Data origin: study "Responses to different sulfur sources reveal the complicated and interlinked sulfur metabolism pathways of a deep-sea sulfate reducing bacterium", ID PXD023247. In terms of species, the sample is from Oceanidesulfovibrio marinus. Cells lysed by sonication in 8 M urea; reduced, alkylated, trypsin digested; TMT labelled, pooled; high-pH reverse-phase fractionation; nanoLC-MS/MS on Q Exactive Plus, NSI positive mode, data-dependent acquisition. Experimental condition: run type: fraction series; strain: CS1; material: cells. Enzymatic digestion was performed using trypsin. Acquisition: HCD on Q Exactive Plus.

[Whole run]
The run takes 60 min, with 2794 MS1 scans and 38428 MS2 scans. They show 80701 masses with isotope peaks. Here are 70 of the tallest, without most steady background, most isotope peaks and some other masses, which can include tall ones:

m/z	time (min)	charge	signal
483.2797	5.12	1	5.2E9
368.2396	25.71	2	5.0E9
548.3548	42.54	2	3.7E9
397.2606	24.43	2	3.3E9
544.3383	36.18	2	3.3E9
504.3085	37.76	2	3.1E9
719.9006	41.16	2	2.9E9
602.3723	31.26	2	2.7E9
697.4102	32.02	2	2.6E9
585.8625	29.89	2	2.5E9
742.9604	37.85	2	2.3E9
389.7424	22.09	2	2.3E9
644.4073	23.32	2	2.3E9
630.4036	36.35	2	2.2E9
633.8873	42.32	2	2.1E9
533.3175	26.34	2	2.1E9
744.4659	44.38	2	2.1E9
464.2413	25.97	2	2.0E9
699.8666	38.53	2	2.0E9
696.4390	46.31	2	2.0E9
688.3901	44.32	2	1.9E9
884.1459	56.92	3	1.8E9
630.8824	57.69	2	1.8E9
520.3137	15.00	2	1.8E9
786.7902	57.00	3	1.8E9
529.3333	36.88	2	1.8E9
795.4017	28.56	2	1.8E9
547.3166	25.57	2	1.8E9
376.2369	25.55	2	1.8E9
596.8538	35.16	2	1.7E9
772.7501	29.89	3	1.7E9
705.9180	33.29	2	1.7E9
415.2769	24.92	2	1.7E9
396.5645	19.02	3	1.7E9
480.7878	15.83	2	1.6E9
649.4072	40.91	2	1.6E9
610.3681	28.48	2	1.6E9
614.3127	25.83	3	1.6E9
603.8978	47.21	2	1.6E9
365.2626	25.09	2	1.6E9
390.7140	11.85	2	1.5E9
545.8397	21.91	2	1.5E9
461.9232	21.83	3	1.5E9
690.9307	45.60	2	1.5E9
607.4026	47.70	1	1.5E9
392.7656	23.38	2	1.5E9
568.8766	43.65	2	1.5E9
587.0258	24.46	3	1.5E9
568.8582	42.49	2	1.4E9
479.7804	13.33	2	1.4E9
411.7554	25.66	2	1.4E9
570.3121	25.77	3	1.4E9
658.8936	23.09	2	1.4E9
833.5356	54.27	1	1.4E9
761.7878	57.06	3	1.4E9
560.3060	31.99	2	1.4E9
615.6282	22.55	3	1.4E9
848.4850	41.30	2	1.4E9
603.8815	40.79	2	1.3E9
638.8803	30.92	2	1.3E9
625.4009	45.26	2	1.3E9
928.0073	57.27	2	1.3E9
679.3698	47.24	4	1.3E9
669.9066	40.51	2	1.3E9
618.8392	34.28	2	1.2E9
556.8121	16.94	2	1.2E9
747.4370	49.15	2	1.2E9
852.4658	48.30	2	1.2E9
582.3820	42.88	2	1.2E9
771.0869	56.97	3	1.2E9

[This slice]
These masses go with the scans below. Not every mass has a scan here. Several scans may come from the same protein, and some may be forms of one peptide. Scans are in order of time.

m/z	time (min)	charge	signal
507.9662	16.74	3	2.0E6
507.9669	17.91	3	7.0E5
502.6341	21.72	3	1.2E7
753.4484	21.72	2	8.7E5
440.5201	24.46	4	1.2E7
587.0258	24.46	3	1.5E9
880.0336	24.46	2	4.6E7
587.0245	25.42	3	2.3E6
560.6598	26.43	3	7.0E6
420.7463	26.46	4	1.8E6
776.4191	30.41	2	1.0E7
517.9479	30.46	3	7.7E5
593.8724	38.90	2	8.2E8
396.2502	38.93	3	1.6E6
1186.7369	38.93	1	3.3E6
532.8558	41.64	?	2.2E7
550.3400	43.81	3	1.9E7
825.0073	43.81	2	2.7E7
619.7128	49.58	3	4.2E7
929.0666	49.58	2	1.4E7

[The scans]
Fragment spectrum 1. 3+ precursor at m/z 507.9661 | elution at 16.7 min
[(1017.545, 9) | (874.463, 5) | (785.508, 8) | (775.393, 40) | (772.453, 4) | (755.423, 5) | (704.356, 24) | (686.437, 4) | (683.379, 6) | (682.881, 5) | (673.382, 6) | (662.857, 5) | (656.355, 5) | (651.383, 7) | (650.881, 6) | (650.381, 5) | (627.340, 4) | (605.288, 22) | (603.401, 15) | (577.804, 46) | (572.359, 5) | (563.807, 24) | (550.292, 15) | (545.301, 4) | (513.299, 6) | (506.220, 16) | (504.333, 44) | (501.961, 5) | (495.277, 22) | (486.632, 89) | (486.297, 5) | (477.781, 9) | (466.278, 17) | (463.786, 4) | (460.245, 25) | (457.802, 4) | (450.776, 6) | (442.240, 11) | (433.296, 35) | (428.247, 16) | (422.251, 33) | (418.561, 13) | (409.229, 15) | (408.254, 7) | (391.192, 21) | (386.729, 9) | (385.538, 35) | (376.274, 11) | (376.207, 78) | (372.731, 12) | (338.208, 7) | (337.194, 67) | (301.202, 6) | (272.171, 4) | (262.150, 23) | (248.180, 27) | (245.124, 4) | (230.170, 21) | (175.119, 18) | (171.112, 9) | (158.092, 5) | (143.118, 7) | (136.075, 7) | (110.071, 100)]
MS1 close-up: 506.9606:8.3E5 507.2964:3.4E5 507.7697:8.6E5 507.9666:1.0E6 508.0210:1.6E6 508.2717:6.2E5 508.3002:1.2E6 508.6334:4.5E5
Identified fragments: y1 at 376.274; y2 at 433.296; y3 at 504.333; y4 at 603.401; b4 at 673.382; b4++ at 337.194; b5 at 772.453; b5++ at 386.729; b6++ at 460.245; b8++ at 545.301; y5-CH4SO at 686.437; y6-CH4SO at 785.508; b4-NH3 at 656.355; b5-NH3 at 755.423; precursor-CH4SO+++ at 486.632; precursor-H2O+++ at 501.961; whole tag at 230.170
Top hit: [TMT6plex]-RATDVM[Oxidation]VAGK[TMT6plex] (99%)

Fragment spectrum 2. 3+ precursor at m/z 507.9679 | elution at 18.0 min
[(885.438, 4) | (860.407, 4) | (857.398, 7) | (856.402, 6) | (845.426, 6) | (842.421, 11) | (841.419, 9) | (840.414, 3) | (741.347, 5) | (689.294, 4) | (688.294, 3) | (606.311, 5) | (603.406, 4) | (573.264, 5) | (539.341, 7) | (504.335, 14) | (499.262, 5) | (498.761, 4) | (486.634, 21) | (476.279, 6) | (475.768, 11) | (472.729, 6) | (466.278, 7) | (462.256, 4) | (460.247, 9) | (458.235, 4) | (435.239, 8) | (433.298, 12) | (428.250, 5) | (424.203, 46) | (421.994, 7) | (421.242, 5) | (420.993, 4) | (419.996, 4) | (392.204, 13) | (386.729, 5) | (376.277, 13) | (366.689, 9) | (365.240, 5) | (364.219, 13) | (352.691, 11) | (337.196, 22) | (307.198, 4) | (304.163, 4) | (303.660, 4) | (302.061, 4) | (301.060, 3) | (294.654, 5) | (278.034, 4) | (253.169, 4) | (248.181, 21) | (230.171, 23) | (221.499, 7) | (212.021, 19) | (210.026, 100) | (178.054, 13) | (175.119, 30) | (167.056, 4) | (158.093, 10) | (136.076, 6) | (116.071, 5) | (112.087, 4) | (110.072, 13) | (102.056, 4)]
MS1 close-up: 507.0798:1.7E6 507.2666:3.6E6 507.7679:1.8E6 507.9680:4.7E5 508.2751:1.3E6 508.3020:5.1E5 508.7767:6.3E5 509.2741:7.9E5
The same precursor as scan 1. Recurring here: scan 1's b4++, b5++, b6++, y1, y2, y3 and y4.
Identified fragments: y1 at 376.277; y2 at 433.298; y3 at 504.335; y4 at 603.406; b4++ at 337.196; b5++ at 386.729; b6++ at 460.247; precursor-CH4SO+++ at 486.634; immonium R-NH3 at 112.087; whole tag at 230.171
Top hit: [TMT6plex]-RATDVM[Oxidation]VAGK[TMT6plex] (90%)

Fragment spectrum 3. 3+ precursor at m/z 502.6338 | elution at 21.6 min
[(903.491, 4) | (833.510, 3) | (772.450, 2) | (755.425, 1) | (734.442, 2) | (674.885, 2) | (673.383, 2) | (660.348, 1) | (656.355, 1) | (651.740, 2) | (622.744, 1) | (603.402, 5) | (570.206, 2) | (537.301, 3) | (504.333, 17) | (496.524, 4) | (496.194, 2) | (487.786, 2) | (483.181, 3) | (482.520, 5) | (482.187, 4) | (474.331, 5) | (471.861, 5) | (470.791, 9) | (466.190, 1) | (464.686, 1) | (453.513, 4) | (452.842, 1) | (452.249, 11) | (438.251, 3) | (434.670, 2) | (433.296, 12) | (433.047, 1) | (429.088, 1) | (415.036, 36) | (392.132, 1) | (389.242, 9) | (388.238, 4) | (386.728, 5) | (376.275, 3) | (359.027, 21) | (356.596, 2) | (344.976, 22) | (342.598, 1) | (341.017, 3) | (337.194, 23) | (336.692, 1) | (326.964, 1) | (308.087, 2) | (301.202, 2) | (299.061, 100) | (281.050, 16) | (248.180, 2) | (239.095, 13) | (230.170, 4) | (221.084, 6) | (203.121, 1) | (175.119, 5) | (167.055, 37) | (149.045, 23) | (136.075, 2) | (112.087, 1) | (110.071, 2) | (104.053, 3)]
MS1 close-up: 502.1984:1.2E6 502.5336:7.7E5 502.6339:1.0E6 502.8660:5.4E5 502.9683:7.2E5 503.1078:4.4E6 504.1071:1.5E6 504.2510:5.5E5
Relative to scan 1, this peptide measures about 16.00 Da lighter. The peaks in common include scan 1's b4, b4++, b5, b5++, y1, y2, y3 and y4. Shifted by that mass, divided by the ion's charge: scan 1's b6++ to 452.249, b8++ to 537.301.
Identified fragments: y1 at 376.275; y2 at 433.296; y3 at 504.333; y4 at 603.402; y5 at 734.442; y6 at 833.510; b4 at 673.383; b4++ at 337.194; b5 at 772.450; b5++ at 386.728; b6 at 903.491; b6++ at 452.249; b8++ at 537.301; b4-NH3 at 656.355; b5-NH3 at 755.425; immonium M at 104.053; immonium R-NH3 at 112.087; whole tag at 230.170
Top hit: [TMT6plex]-RATDVMVAGK[TMT6plex] (99%)

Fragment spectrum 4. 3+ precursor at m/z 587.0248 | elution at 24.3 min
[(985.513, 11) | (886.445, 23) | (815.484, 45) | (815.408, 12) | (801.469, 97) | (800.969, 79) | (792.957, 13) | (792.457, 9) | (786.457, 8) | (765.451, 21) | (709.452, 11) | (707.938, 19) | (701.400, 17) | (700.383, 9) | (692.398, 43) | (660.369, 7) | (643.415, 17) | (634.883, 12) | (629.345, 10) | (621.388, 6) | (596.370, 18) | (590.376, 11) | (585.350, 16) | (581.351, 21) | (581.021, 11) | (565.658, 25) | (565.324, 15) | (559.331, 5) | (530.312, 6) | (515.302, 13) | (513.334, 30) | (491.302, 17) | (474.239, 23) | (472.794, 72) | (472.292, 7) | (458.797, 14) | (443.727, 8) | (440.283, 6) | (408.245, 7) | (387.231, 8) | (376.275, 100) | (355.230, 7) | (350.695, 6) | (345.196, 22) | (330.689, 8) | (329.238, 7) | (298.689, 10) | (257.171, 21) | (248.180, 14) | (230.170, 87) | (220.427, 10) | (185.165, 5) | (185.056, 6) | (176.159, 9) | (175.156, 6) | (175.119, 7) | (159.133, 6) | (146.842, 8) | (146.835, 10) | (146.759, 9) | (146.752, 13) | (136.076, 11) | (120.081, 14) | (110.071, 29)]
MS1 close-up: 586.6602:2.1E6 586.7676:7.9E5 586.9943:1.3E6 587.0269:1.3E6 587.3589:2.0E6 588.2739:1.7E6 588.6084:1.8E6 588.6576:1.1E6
Identified fragments: y1 at 376.275; y2 at 491.302; y3 at 590.376; y5 at 815.484; y5++ at 408.245; y7++ at 643.415; y8++ at 707.938; y8+++ at 472.292; b1 at 345.196; b2 at 474.239; b4++ at 472.794; b6++ at 585.350; b7++ at 634.883; b8++ at 692.398; y4-NH3 at 701.400; a3 at 559.331; precursor-H2O+++ at 581.021; precursor-NH3+++ at 581.351; whole tag at 230.170
Top hit: [TMT6plex]-DEIK[TMT6plex]PQVDK[TMT6plex] (99%)

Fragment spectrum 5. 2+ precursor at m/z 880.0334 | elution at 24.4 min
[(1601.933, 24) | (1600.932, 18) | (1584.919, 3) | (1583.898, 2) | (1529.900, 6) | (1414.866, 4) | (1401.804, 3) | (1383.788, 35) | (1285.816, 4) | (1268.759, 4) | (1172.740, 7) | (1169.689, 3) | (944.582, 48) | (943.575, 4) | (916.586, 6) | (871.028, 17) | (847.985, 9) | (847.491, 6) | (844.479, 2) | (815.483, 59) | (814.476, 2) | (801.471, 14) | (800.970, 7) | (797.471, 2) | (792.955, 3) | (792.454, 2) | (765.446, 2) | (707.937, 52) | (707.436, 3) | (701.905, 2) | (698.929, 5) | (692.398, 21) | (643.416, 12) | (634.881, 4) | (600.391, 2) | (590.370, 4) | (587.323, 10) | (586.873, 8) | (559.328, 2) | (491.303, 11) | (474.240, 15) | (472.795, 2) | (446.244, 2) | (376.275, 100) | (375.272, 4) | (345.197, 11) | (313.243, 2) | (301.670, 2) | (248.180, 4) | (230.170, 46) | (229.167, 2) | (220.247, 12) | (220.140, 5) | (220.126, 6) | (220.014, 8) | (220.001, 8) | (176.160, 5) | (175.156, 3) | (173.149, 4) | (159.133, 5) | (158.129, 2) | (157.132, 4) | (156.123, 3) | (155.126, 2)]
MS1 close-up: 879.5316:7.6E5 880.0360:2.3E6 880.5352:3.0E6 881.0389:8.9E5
Same neutral mass as scan 4, in a different charge state and at about the same time. The peaks in common include scan 4's b7++, b8++, y1, y2, y3, y5, y7++ and y8++.
Identified fragments: y1 at 376.275; y2 at 491.303; y3 at 590.370; y5 at 815.483; y6 at 1172.740; y6++ at 586.873; y7 at 1285.816; y7++ at 643.416; y8 at 1414.866; y8++ at 707.937; b1 at 345.197; b2 at 474.240; b3 at 587.323; b4 at 944.582; b4++ at 472.795; b6 at 1169.689; b7 at 1268.759; b7++ at 634.881; b8 at 1383.788; b8++ at 692.398; y5-H2O at 797.471; y8-H2O++ at 698.929; a2 at 446.244; a3 at 559.328; a4 at 916.586; precursor-H2O++ at 871.028; int. EIK[TMT6plex] at 600.391; whole tag at 230.170
Top hit: [TMT6plex]-DEIK[TMT6plex]PQVDK[TMT6plex] (99%)

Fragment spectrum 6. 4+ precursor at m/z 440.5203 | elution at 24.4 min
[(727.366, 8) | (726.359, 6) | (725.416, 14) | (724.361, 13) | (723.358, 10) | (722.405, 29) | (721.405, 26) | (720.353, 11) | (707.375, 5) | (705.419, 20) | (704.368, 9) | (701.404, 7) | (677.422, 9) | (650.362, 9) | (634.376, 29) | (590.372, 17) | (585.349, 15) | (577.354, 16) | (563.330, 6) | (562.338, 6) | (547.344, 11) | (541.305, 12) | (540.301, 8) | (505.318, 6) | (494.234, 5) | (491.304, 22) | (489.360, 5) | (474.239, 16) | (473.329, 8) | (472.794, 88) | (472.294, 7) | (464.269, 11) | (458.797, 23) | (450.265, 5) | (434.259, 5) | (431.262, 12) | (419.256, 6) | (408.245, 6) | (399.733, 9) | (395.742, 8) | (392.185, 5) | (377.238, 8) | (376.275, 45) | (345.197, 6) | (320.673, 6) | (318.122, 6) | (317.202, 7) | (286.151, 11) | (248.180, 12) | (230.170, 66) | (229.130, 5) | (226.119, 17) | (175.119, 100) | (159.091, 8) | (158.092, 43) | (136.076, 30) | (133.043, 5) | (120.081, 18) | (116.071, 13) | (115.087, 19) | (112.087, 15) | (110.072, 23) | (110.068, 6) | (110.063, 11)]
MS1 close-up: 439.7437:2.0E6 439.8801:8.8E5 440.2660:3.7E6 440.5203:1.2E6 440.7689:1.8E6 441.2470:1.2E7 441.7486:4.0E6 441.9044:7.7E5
Same neutral mass as scan 5, at another charge and at about the same time. Shared peaks include scan 5's b1, b2, b4++, y1, y2 and y3.
Identified fragments: y1 at 376.275; y2 at 491.304; y3 at 590.372; y5++ at 408.245; y8+++ at 472.294; b1 at 345.197; b2 at 474.239; b4++ at 472.794; b6++ at 585.349; y4-NH3 at 701.404; y5-NH3++ at 399.733; a1 at 317.202; whole tag at 230.170
Top hit: [TMT6plex]-DEIK[TMT6plex]PQVDK[TMT6plex] (99%)

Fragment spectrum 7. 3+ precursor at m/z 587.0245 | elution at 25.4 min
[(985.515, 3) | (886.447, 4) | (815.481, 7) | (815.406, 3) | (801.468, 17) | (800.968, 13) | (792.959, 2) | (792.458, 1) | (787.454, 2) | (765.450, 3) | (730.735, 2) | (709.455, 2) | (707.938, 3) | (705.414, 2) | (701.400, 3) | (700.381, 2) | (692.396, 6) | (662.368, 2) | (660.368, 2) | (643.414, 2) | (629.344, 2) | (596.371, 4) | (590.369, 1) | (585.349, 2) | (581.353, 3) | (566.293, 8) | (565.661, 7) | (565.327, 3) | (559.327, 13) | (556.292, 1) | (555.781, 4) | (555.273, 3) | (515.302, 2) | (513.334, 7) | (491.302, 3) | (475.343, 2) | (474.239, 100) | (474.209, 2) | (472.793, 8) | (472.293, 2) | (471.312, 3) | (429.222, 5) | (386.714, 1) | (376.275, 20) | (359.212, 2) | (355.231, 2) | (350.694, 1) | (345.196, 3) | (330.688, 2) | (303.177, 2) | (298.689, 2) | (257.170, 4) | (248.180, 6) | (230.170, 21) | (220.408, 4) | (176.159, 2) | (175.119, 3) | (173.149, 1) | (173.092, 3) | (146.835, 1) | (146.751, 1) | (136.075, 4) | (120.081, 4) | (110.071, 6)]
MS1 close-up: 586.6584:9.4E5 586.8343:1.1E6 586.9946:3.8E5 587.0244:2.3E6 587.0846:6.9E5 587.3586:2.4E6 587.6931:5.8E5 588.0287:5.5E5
The same neutral mass as scan 6, in a different charge state. Recurring here: scan 6's b1, b2, b4++, b6++, y1, y2, y3 and y8+++.
Identified fragments: y1 at 376.275; y2 at 491.302; y3 at 590.369; y5 at 815.481; y7++ at 643.414; y8++ at 707.938; y8+++ at 472.293; b1 at 345.196; b2 at 474.239; b4++ at 472.793; b6++ at 585.349; b8++ at 692.396; y4-NH3 at 701.400; a3 at 559.327; precursor-NH3+++ at 581.353; whole tag at 230.170
Top hit: [TMT6plex]-DEIK[TMT6plex]PQVDK[TMT6plex] (99%)

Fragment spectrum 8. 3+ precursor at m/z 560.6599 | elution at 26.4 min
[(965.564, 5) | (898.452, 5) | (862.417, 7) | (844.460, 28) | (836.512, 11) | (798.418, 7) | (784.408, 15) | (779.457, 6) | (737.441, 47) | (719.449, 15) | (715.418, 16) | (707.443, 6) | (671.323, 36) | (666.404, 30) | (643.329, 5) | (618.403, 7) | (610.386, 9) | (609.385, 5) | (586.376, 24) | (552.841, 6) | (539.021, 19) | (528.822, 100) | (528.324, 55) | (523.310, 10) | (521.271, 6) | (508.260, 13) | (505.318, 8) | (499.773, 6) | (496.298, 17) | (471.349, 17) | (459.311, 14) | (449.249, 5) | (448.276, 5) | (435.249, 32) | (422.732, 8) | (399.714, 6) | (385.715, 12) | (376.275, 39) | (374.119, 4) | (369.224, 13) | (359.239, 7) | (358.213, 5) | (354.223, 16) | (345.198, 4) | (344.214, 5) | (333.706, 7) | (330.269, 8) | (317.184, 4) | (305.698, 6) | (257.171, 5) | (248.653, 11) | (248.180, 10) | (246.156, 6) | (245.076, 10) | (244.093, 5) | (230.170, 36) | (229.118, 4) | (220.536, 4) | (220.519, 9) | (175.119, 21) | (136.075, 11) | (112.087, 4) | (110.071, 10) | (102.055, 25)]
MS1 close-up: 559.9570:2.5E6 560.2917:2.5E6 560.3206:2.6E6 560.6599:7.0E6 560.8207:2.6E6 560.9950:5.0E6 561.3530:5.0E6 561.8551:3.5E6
Identified fragments: y1 at 175.119; y2 at 246.156; y3 at 359.239; y4 at 496.298; y4++ at 248.653; y5 at 609.385; y6 at 666.404; y6++ at 333.706; y7 at 737.441; y7++ at 369.224; y8 at 836.512; b2 at 471.349; b3 at 586.376; b4 at 715.418; b4++ at 358.213; b5 at 844.460; b5++ at 422.732; a1 at 330.269; int. DEE at 374.119; immonium E at 102.055; immonium H at 110.071; immonium R-NH3 at 112.087; whole tag at 230.170
Top hit: K[TMT6plex]LDEEVAGLHLAR (99%)

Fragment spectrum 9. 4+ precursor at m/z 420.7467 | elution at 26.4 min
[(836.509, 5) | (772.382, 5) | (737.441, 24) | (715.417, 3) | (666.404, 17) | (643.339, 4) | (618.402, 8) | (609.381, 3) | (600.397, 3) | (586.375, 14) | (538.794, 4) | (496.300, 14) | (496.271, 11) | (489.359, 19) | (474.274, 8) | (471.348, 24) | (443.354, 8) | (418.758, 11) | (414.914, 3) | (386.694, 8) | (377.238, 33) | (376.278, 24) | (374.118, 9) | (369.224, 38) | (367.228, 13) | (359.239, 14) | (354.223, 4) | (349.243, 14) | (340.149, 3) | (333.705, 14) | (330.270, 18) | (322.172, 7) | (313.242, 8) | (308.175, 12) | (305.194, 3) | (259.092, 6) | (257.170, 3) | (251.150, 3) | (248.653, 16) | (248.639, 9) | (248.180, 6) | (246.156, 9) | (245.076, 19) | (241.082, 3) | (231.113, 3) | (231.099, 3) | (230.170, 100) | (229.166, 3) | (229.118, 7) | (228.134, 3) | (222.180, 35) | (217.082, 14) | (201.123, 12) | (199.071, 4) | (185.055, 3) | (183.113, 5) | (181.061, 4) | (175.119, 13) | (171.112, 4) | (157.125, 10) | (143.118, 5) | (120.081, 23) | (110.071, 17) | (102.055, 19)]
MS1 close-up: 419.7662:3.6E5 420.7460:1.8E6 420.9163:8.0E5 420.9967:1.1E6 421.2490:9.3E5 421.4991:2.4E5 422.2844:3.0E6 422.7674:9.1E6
Same neutral mass as scan 8, in a different charge state and at about the same time. The peaks in common include that scan's y4, y4++, y5, y6, y6++, y7, y7++ and y8.
Identified fragments: y1 at 175.119; y2 at 246.156; y3 at 359.239; y4 at 496.300; y4++ at 248.653; y5 at 609.381; y5++ at 305.194; y6 at 666.404; y6++ at 333.705; y7 at 737.441; y7++ at 369.224; y8 at 836.509; y8++ at 418.758; b2 at 471.348; b3 at 586.375; b4 at 715.417; y9-H2O++ at 474.274; y10-H2O++ at 538.794; a1 at 330.270; a2 at 443.354; int. VAG at 228.134; int. DEE at 374.118; immonium E at 102.055; immonium H at 110.071; whole tag at 230.170
Top hit: K[TMT6plex]LDEEVAGLHLAR (99%)

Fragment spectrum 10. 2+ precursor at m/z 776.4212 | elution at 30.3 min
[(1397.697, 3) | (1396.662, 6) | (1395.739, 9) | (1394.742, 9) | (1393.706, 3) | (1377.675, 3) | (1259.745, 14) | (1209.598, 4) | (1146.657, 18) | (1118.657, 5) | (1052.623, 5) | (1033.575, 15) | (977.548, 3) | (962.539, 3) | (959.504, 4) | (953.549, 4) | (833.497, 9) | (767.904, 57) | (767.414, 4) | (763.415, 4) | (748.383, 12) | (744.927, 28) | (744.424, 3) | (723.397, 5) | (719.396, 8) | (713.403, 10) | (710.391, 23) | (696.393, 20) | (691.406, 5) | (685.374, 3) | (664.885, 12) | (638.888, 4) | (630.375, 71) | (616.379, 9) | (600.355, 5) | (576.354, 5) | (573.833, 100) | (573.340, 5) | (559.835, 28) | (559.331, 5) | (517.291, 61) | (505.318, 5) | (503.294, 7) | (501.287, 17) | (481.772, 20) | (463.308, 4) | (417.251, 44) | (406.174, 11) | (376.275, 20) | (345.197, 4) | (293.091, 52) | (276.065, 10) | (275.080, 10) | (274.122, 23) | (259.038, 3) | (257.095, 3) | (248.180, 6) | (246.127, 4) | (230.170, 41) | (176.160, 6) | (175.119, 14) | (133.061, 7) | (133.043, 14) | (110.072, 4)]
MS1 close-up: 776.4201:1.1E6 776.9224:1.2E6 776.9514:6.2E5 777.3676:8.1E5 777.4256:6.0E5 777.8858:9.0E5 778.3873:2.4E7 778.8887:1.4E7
Identified fragments: y1 at 133.061; y2 at 293.091; y3 at 406.174; b3 at 833.497; b4 at 962.539; b4++ at 481.772; b5 at 1033.575; b5++ at 517.291; b6 at 1146.657; b6++ at 573.833; b7 at 1259.745; b7++ at 630.375; b8++ at 710.391; y2-H2O at 275.080; y2-NH3 at 276.065; a6 at 1118.657; precursor-H2O++ at 767.414; precursor-NH3++ at 767.904; int. LC[Carbamidomethyl]-CO at 246.127; int. LC[Carbamidomethyl] at 274.122; immonium C(cam) at 133.043; whole tag at 230.170
Top hit: [TMT6plex]-MK[TMT6plex]DEAILC[Carbamidomethyl]N (99%)

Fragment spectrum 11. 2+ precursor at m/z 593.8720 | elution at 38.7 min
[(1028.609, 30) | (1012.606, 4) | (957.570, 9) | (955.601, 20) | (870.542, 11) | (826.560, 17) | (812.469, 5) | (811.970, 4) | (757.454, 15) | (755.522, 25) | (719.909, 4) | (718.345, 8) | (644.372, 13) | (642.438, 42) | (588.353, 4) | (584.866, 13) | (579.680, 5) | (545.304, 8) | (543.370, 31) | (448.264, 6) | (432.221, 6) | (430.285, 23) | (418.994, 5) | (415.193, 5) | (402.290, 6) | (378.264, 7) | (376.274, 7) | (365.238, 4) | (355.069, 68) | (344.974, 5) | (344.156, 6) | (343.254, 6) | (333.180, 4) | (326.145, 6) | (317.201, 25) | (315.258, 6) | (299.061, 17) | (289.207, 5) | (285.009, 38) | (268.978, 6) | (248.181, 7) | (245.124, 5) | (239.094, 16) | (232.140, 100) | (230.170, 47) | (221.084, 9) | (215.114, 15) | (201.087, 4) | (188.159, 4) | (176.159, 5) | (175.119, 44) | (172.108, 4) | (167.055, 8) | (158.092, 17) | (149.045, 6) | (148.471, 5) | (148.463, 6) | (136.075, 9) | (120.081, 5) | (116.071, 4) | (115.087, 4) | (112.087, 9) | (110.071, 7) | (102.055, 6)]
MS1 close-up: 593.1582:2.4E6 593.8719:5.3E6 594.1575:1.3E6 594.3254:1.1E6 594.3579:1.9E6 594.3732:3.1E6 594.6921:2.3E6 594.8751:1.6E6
Identified fragments: y1 at 175.119; y2 at 232.140; y4 at 432.221; y5 at 545.304; y6 at 644.372; y7 at 757.454; y8 at 870.542; b1 at 317.201; b2 at 430.285; b3 at 543.370; b4 at 642.438; b5 at 755.522; b6 at 826.560; b7 at 955.601; y1-NH3 at 158.092; y2-NH3 at 215.114; y3-NH3 at 344.156; y4-NH3 at 415.193; a1 at 289.207; a2 at 402.290; precursor-H2O++ at 584.866; int. AE at 201.087; immonium E at 102.055; immonium R-NH3 at 112.087; whole tag at 230.170
Top hit: [TMT6plex]-SIIVLAEGR (99%)

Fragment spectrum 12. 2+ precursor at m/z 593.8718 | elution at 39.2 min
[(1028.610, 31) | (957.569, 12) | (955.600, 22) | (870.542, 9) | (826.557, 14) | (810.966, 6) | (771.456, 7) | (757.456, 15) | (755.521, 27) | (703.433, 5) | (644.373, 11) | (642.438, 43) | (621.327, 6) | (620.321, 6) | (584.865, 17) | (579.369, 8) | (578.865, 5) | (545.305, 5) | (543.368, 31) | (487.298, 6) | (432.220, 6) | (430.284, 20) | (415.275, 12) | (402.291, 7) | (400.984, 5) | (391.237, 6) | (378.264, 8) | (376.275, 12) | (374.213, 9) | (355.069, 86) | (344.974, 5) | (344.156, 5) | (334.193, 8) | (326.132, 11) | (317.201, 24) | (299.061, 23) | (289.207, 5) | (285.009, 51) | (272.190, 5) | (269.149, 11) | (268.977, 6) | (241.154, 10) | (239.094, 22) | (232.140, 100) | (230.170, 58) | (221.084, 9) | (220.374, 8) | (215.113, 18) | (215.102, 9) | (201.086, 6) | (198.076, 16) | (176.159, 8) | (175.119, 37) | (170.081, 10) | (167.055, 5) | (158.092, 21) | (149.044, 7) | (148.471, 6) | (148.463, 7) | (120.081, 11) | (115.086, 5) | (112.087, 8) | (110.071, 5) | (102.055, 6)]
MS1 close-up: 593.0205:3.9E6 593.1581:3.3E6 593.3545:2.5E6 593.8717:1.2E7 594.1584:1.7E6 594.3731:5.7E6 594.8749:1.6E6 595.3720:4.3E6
Same precursor as scan 11. Recurring here: that scan's b7, y1, y2, y4, y5, y6, y7 and y8.
Identified fragments: y1 at 175.119; y2 at 232.140; y4 at 432.220; y5 at 545.305; y6 at 644.373; y7 at 757.456; y8 at 870.542; b1 at 317.201; b2 at 430.284; b3 at 543.368; b4 at 642.438; b5 at 755.521; b6 at 826.557; b7 at 955.600; y1-NH3 at 158.092; y2-NH3 at 215.113; y3-NH3 at 344.156; a1 at 289.207; a2 at 402.291; precursor-H2O++ at 584.865; int. AE at 201.086; immonium E at 102.055; immonium R-NH3 at 112.087; whole tag at 230.170
Top hit: [TMT6plex]-SIIVLAEGR (99%)

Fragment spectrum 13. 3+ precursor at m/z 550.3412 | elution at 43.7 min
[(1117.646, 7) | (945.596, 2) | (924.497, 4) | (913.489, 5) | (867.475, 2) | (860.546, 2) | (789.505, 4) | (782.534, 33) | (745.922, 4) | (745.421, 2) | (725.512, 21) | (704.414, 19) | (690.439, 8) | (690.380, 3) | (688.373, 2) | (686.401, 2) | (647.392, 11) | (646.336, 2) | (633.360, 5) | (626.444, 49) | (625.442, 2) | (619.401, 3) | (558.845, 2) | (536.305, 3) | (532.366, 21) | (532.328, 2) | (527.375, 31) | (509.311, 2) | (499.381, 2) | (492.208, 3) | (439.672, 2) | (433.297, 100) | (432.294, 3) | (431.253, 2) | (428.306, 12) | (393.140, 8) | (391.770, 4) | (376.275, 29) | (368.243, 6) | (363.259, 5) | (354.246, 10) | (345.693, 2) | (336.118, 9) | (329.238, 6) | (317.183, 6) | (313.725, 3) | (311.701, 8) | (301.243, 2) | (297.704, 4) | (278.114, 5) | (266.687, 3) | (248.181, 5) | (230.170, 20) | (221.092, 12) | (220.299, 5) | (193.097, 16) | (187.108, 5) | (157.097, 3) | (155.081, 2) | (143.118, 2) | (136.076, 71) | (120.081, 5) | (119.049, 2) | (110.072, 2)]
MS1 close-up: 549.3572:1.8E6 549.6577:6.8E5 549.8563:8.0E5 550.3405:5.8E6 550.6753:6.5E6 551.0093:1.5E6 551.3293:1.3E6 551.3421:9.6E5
Identified fragments: y1 at 376.275; y2 at 433.297; y3 at 532.366; y3++ at 266.687; y4 at 647.392; y5 at 704.414; y6 at 867.475; y7 at 924.497; b1 at 329.238; b2 at 428.306; b3 at 527.375; b4 at 626.444; b5 at 725.512; b6 at 782.534; b7 at 945.596; b9 at 1117.646; y5-H2O at 686.401; a1 at 301.243; a3 at 499.381; int. VG at 157.097; int. GY-CO at 193.097; int. GY at 221.092; int. GYG at 278.114; int. YGD at 336.118; int. GYGD at 393.140; immonium Y at 136.076; whole tag at 230.170
Top hit: [TMT6plex]-VVVVVGYGDVGK[TMT6plex] (99%)
Probable co-eluting peptide: [TMT6plex]-ILYAVATGPC[Carbamidomethyl]K[TMT6plex] (3+), giving y2 at 536.305; b3 at 619.401; y3 at 633.360; y4 at 690.380; b4 at 690.439; b5 at 789.505; b6 at 860.546

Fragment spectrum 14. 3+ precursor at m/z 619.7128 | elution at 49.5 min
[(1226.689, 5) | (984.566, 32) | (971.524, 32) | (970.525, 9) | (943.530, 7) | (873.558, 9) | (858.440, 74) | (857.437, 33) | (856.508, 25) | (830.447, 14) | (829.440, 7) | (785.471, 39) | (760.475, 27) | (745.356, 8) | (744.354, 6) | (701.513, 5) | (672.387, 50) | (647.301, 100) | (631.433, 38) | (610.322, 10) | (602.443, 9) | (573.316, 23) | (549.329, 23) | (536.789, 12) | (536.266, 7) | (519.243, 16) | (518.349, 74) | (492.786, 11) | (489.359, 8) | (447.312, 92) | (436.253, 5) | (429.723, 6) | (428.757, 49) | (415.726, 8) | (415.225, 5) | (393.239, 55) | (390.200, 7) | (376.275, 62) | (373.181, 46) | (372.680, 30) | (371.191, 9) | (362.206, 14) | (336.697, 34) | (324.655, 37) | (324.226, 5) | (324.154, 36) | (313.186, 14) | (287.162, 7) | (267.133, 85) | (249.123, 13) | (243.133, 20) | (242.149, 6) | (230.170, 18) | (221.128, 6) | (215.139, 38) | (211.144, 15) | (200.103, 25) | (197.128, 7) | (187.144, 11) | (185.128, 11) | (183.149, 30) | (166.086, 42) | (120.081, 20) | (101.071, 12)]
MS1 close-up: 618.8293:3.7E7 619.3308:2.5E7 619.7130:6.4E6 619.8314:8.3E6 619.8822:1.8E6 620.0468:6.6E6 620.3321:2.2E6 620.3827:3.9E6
Identified fragments: y1 at 376.275; y2 at 447.312; y3 at 518.349; y4 at 631.433; y5 at 760.475; y6 at 873.558; b3 at 573.316; b4 at 672.387; b5 at 785.471; b6 at 856.508; b7 at 984.566; b9 at 1226.689; int. LAQ at 313.186; int. QLE at 371.191; immonium Q at 101.071; whole tag at 230.170
Top hit: [TMT6plex]-TNQVLAQLELAAK[TMT6plex] (99%)

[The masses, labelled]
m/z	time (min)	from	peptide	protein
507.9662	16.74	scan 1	[TMT6plex]-RATDVM[Oxidation]VAGK[TMT6plex]	ahcY
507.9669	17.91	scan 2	[TMT6plex]-RATDVM[Oxidation]VAGK[TMT6plex]	ahcY
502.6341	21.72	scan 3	[TMT6plex]-RATDVMVAGK[TMT6plex]	ahcY
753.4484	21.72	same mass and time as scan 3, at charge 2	[TMT6plex]-RATDVMVAGK[TMT6plex]	ahcY
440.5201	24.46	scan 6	[TMT6plex]-DEIK[TMT6plex]PQVDK[TMT6plex]	ahcY
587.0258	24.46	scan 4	[TMT6plex]-DEIK[TMT6plex]PQVDK[TMT6plex]	ahcY
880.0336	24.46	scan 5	[TMT6plex]-DEIK[TMT6plex]PQVDK[TMT6plex]	ahcY
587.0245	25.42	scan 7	[TMT6plex]-DEIK[TMT6plex]PQVDK[TMT6plex]	ahcY
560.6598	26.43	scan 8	K[TMT6plex]LDEEVAGLHLAR	ahcY
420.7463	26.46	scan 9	K[TMT6plex]LDEEVAGLHLAR	ahcY
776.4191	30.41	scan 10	[TMT6plex]-MK[TMT6plex]DEAILC[Carbamidomethyl]N	ahcY
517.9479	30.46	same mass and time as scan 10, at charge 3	[TMT6plex]-MK[TMT6plex]DEAILC[Carbamidomethyl]N	ahcY
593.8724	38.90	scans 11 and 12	[TMT6plex]-SIIVLAEGR	ahcY
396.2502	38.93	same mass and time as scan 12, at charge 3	[TMT6plex]-SIIVLAEGR	ahcY
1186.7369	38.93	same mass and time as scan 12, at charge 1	[TMT6plex]-SIIVLAEGR	ahcY
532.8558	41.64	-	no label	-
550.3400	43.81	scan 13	[TMT6plex]-VVVVVGYGDVGK[TMT6plex]	ahcY
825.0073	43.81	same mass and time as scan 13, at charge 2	[TMT6plex]-VVVVVGYGDVGK[TMT6plex]	ahcY
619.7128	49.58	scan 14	[TMT6plex]-TNQVLAQLELAAK[TMT6plex]	ahcY
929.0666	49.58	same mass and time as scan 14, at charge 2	[TMT6plex]-TNQVLAQLELAAK[TMT6plex]	ahcY

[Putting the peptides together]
- Scans 1, 2, 3, 4, 5, 6, 7, 8, 9, 10, 11, 12, 13 and 14: 7 peptides of Adenosylhomocysteinase (ahcY, A0A6P1ZNC1). These scans cover residues 251-272, 336-344, 366-374, 382-390, 410-422 and 434-446 of its 477 residues.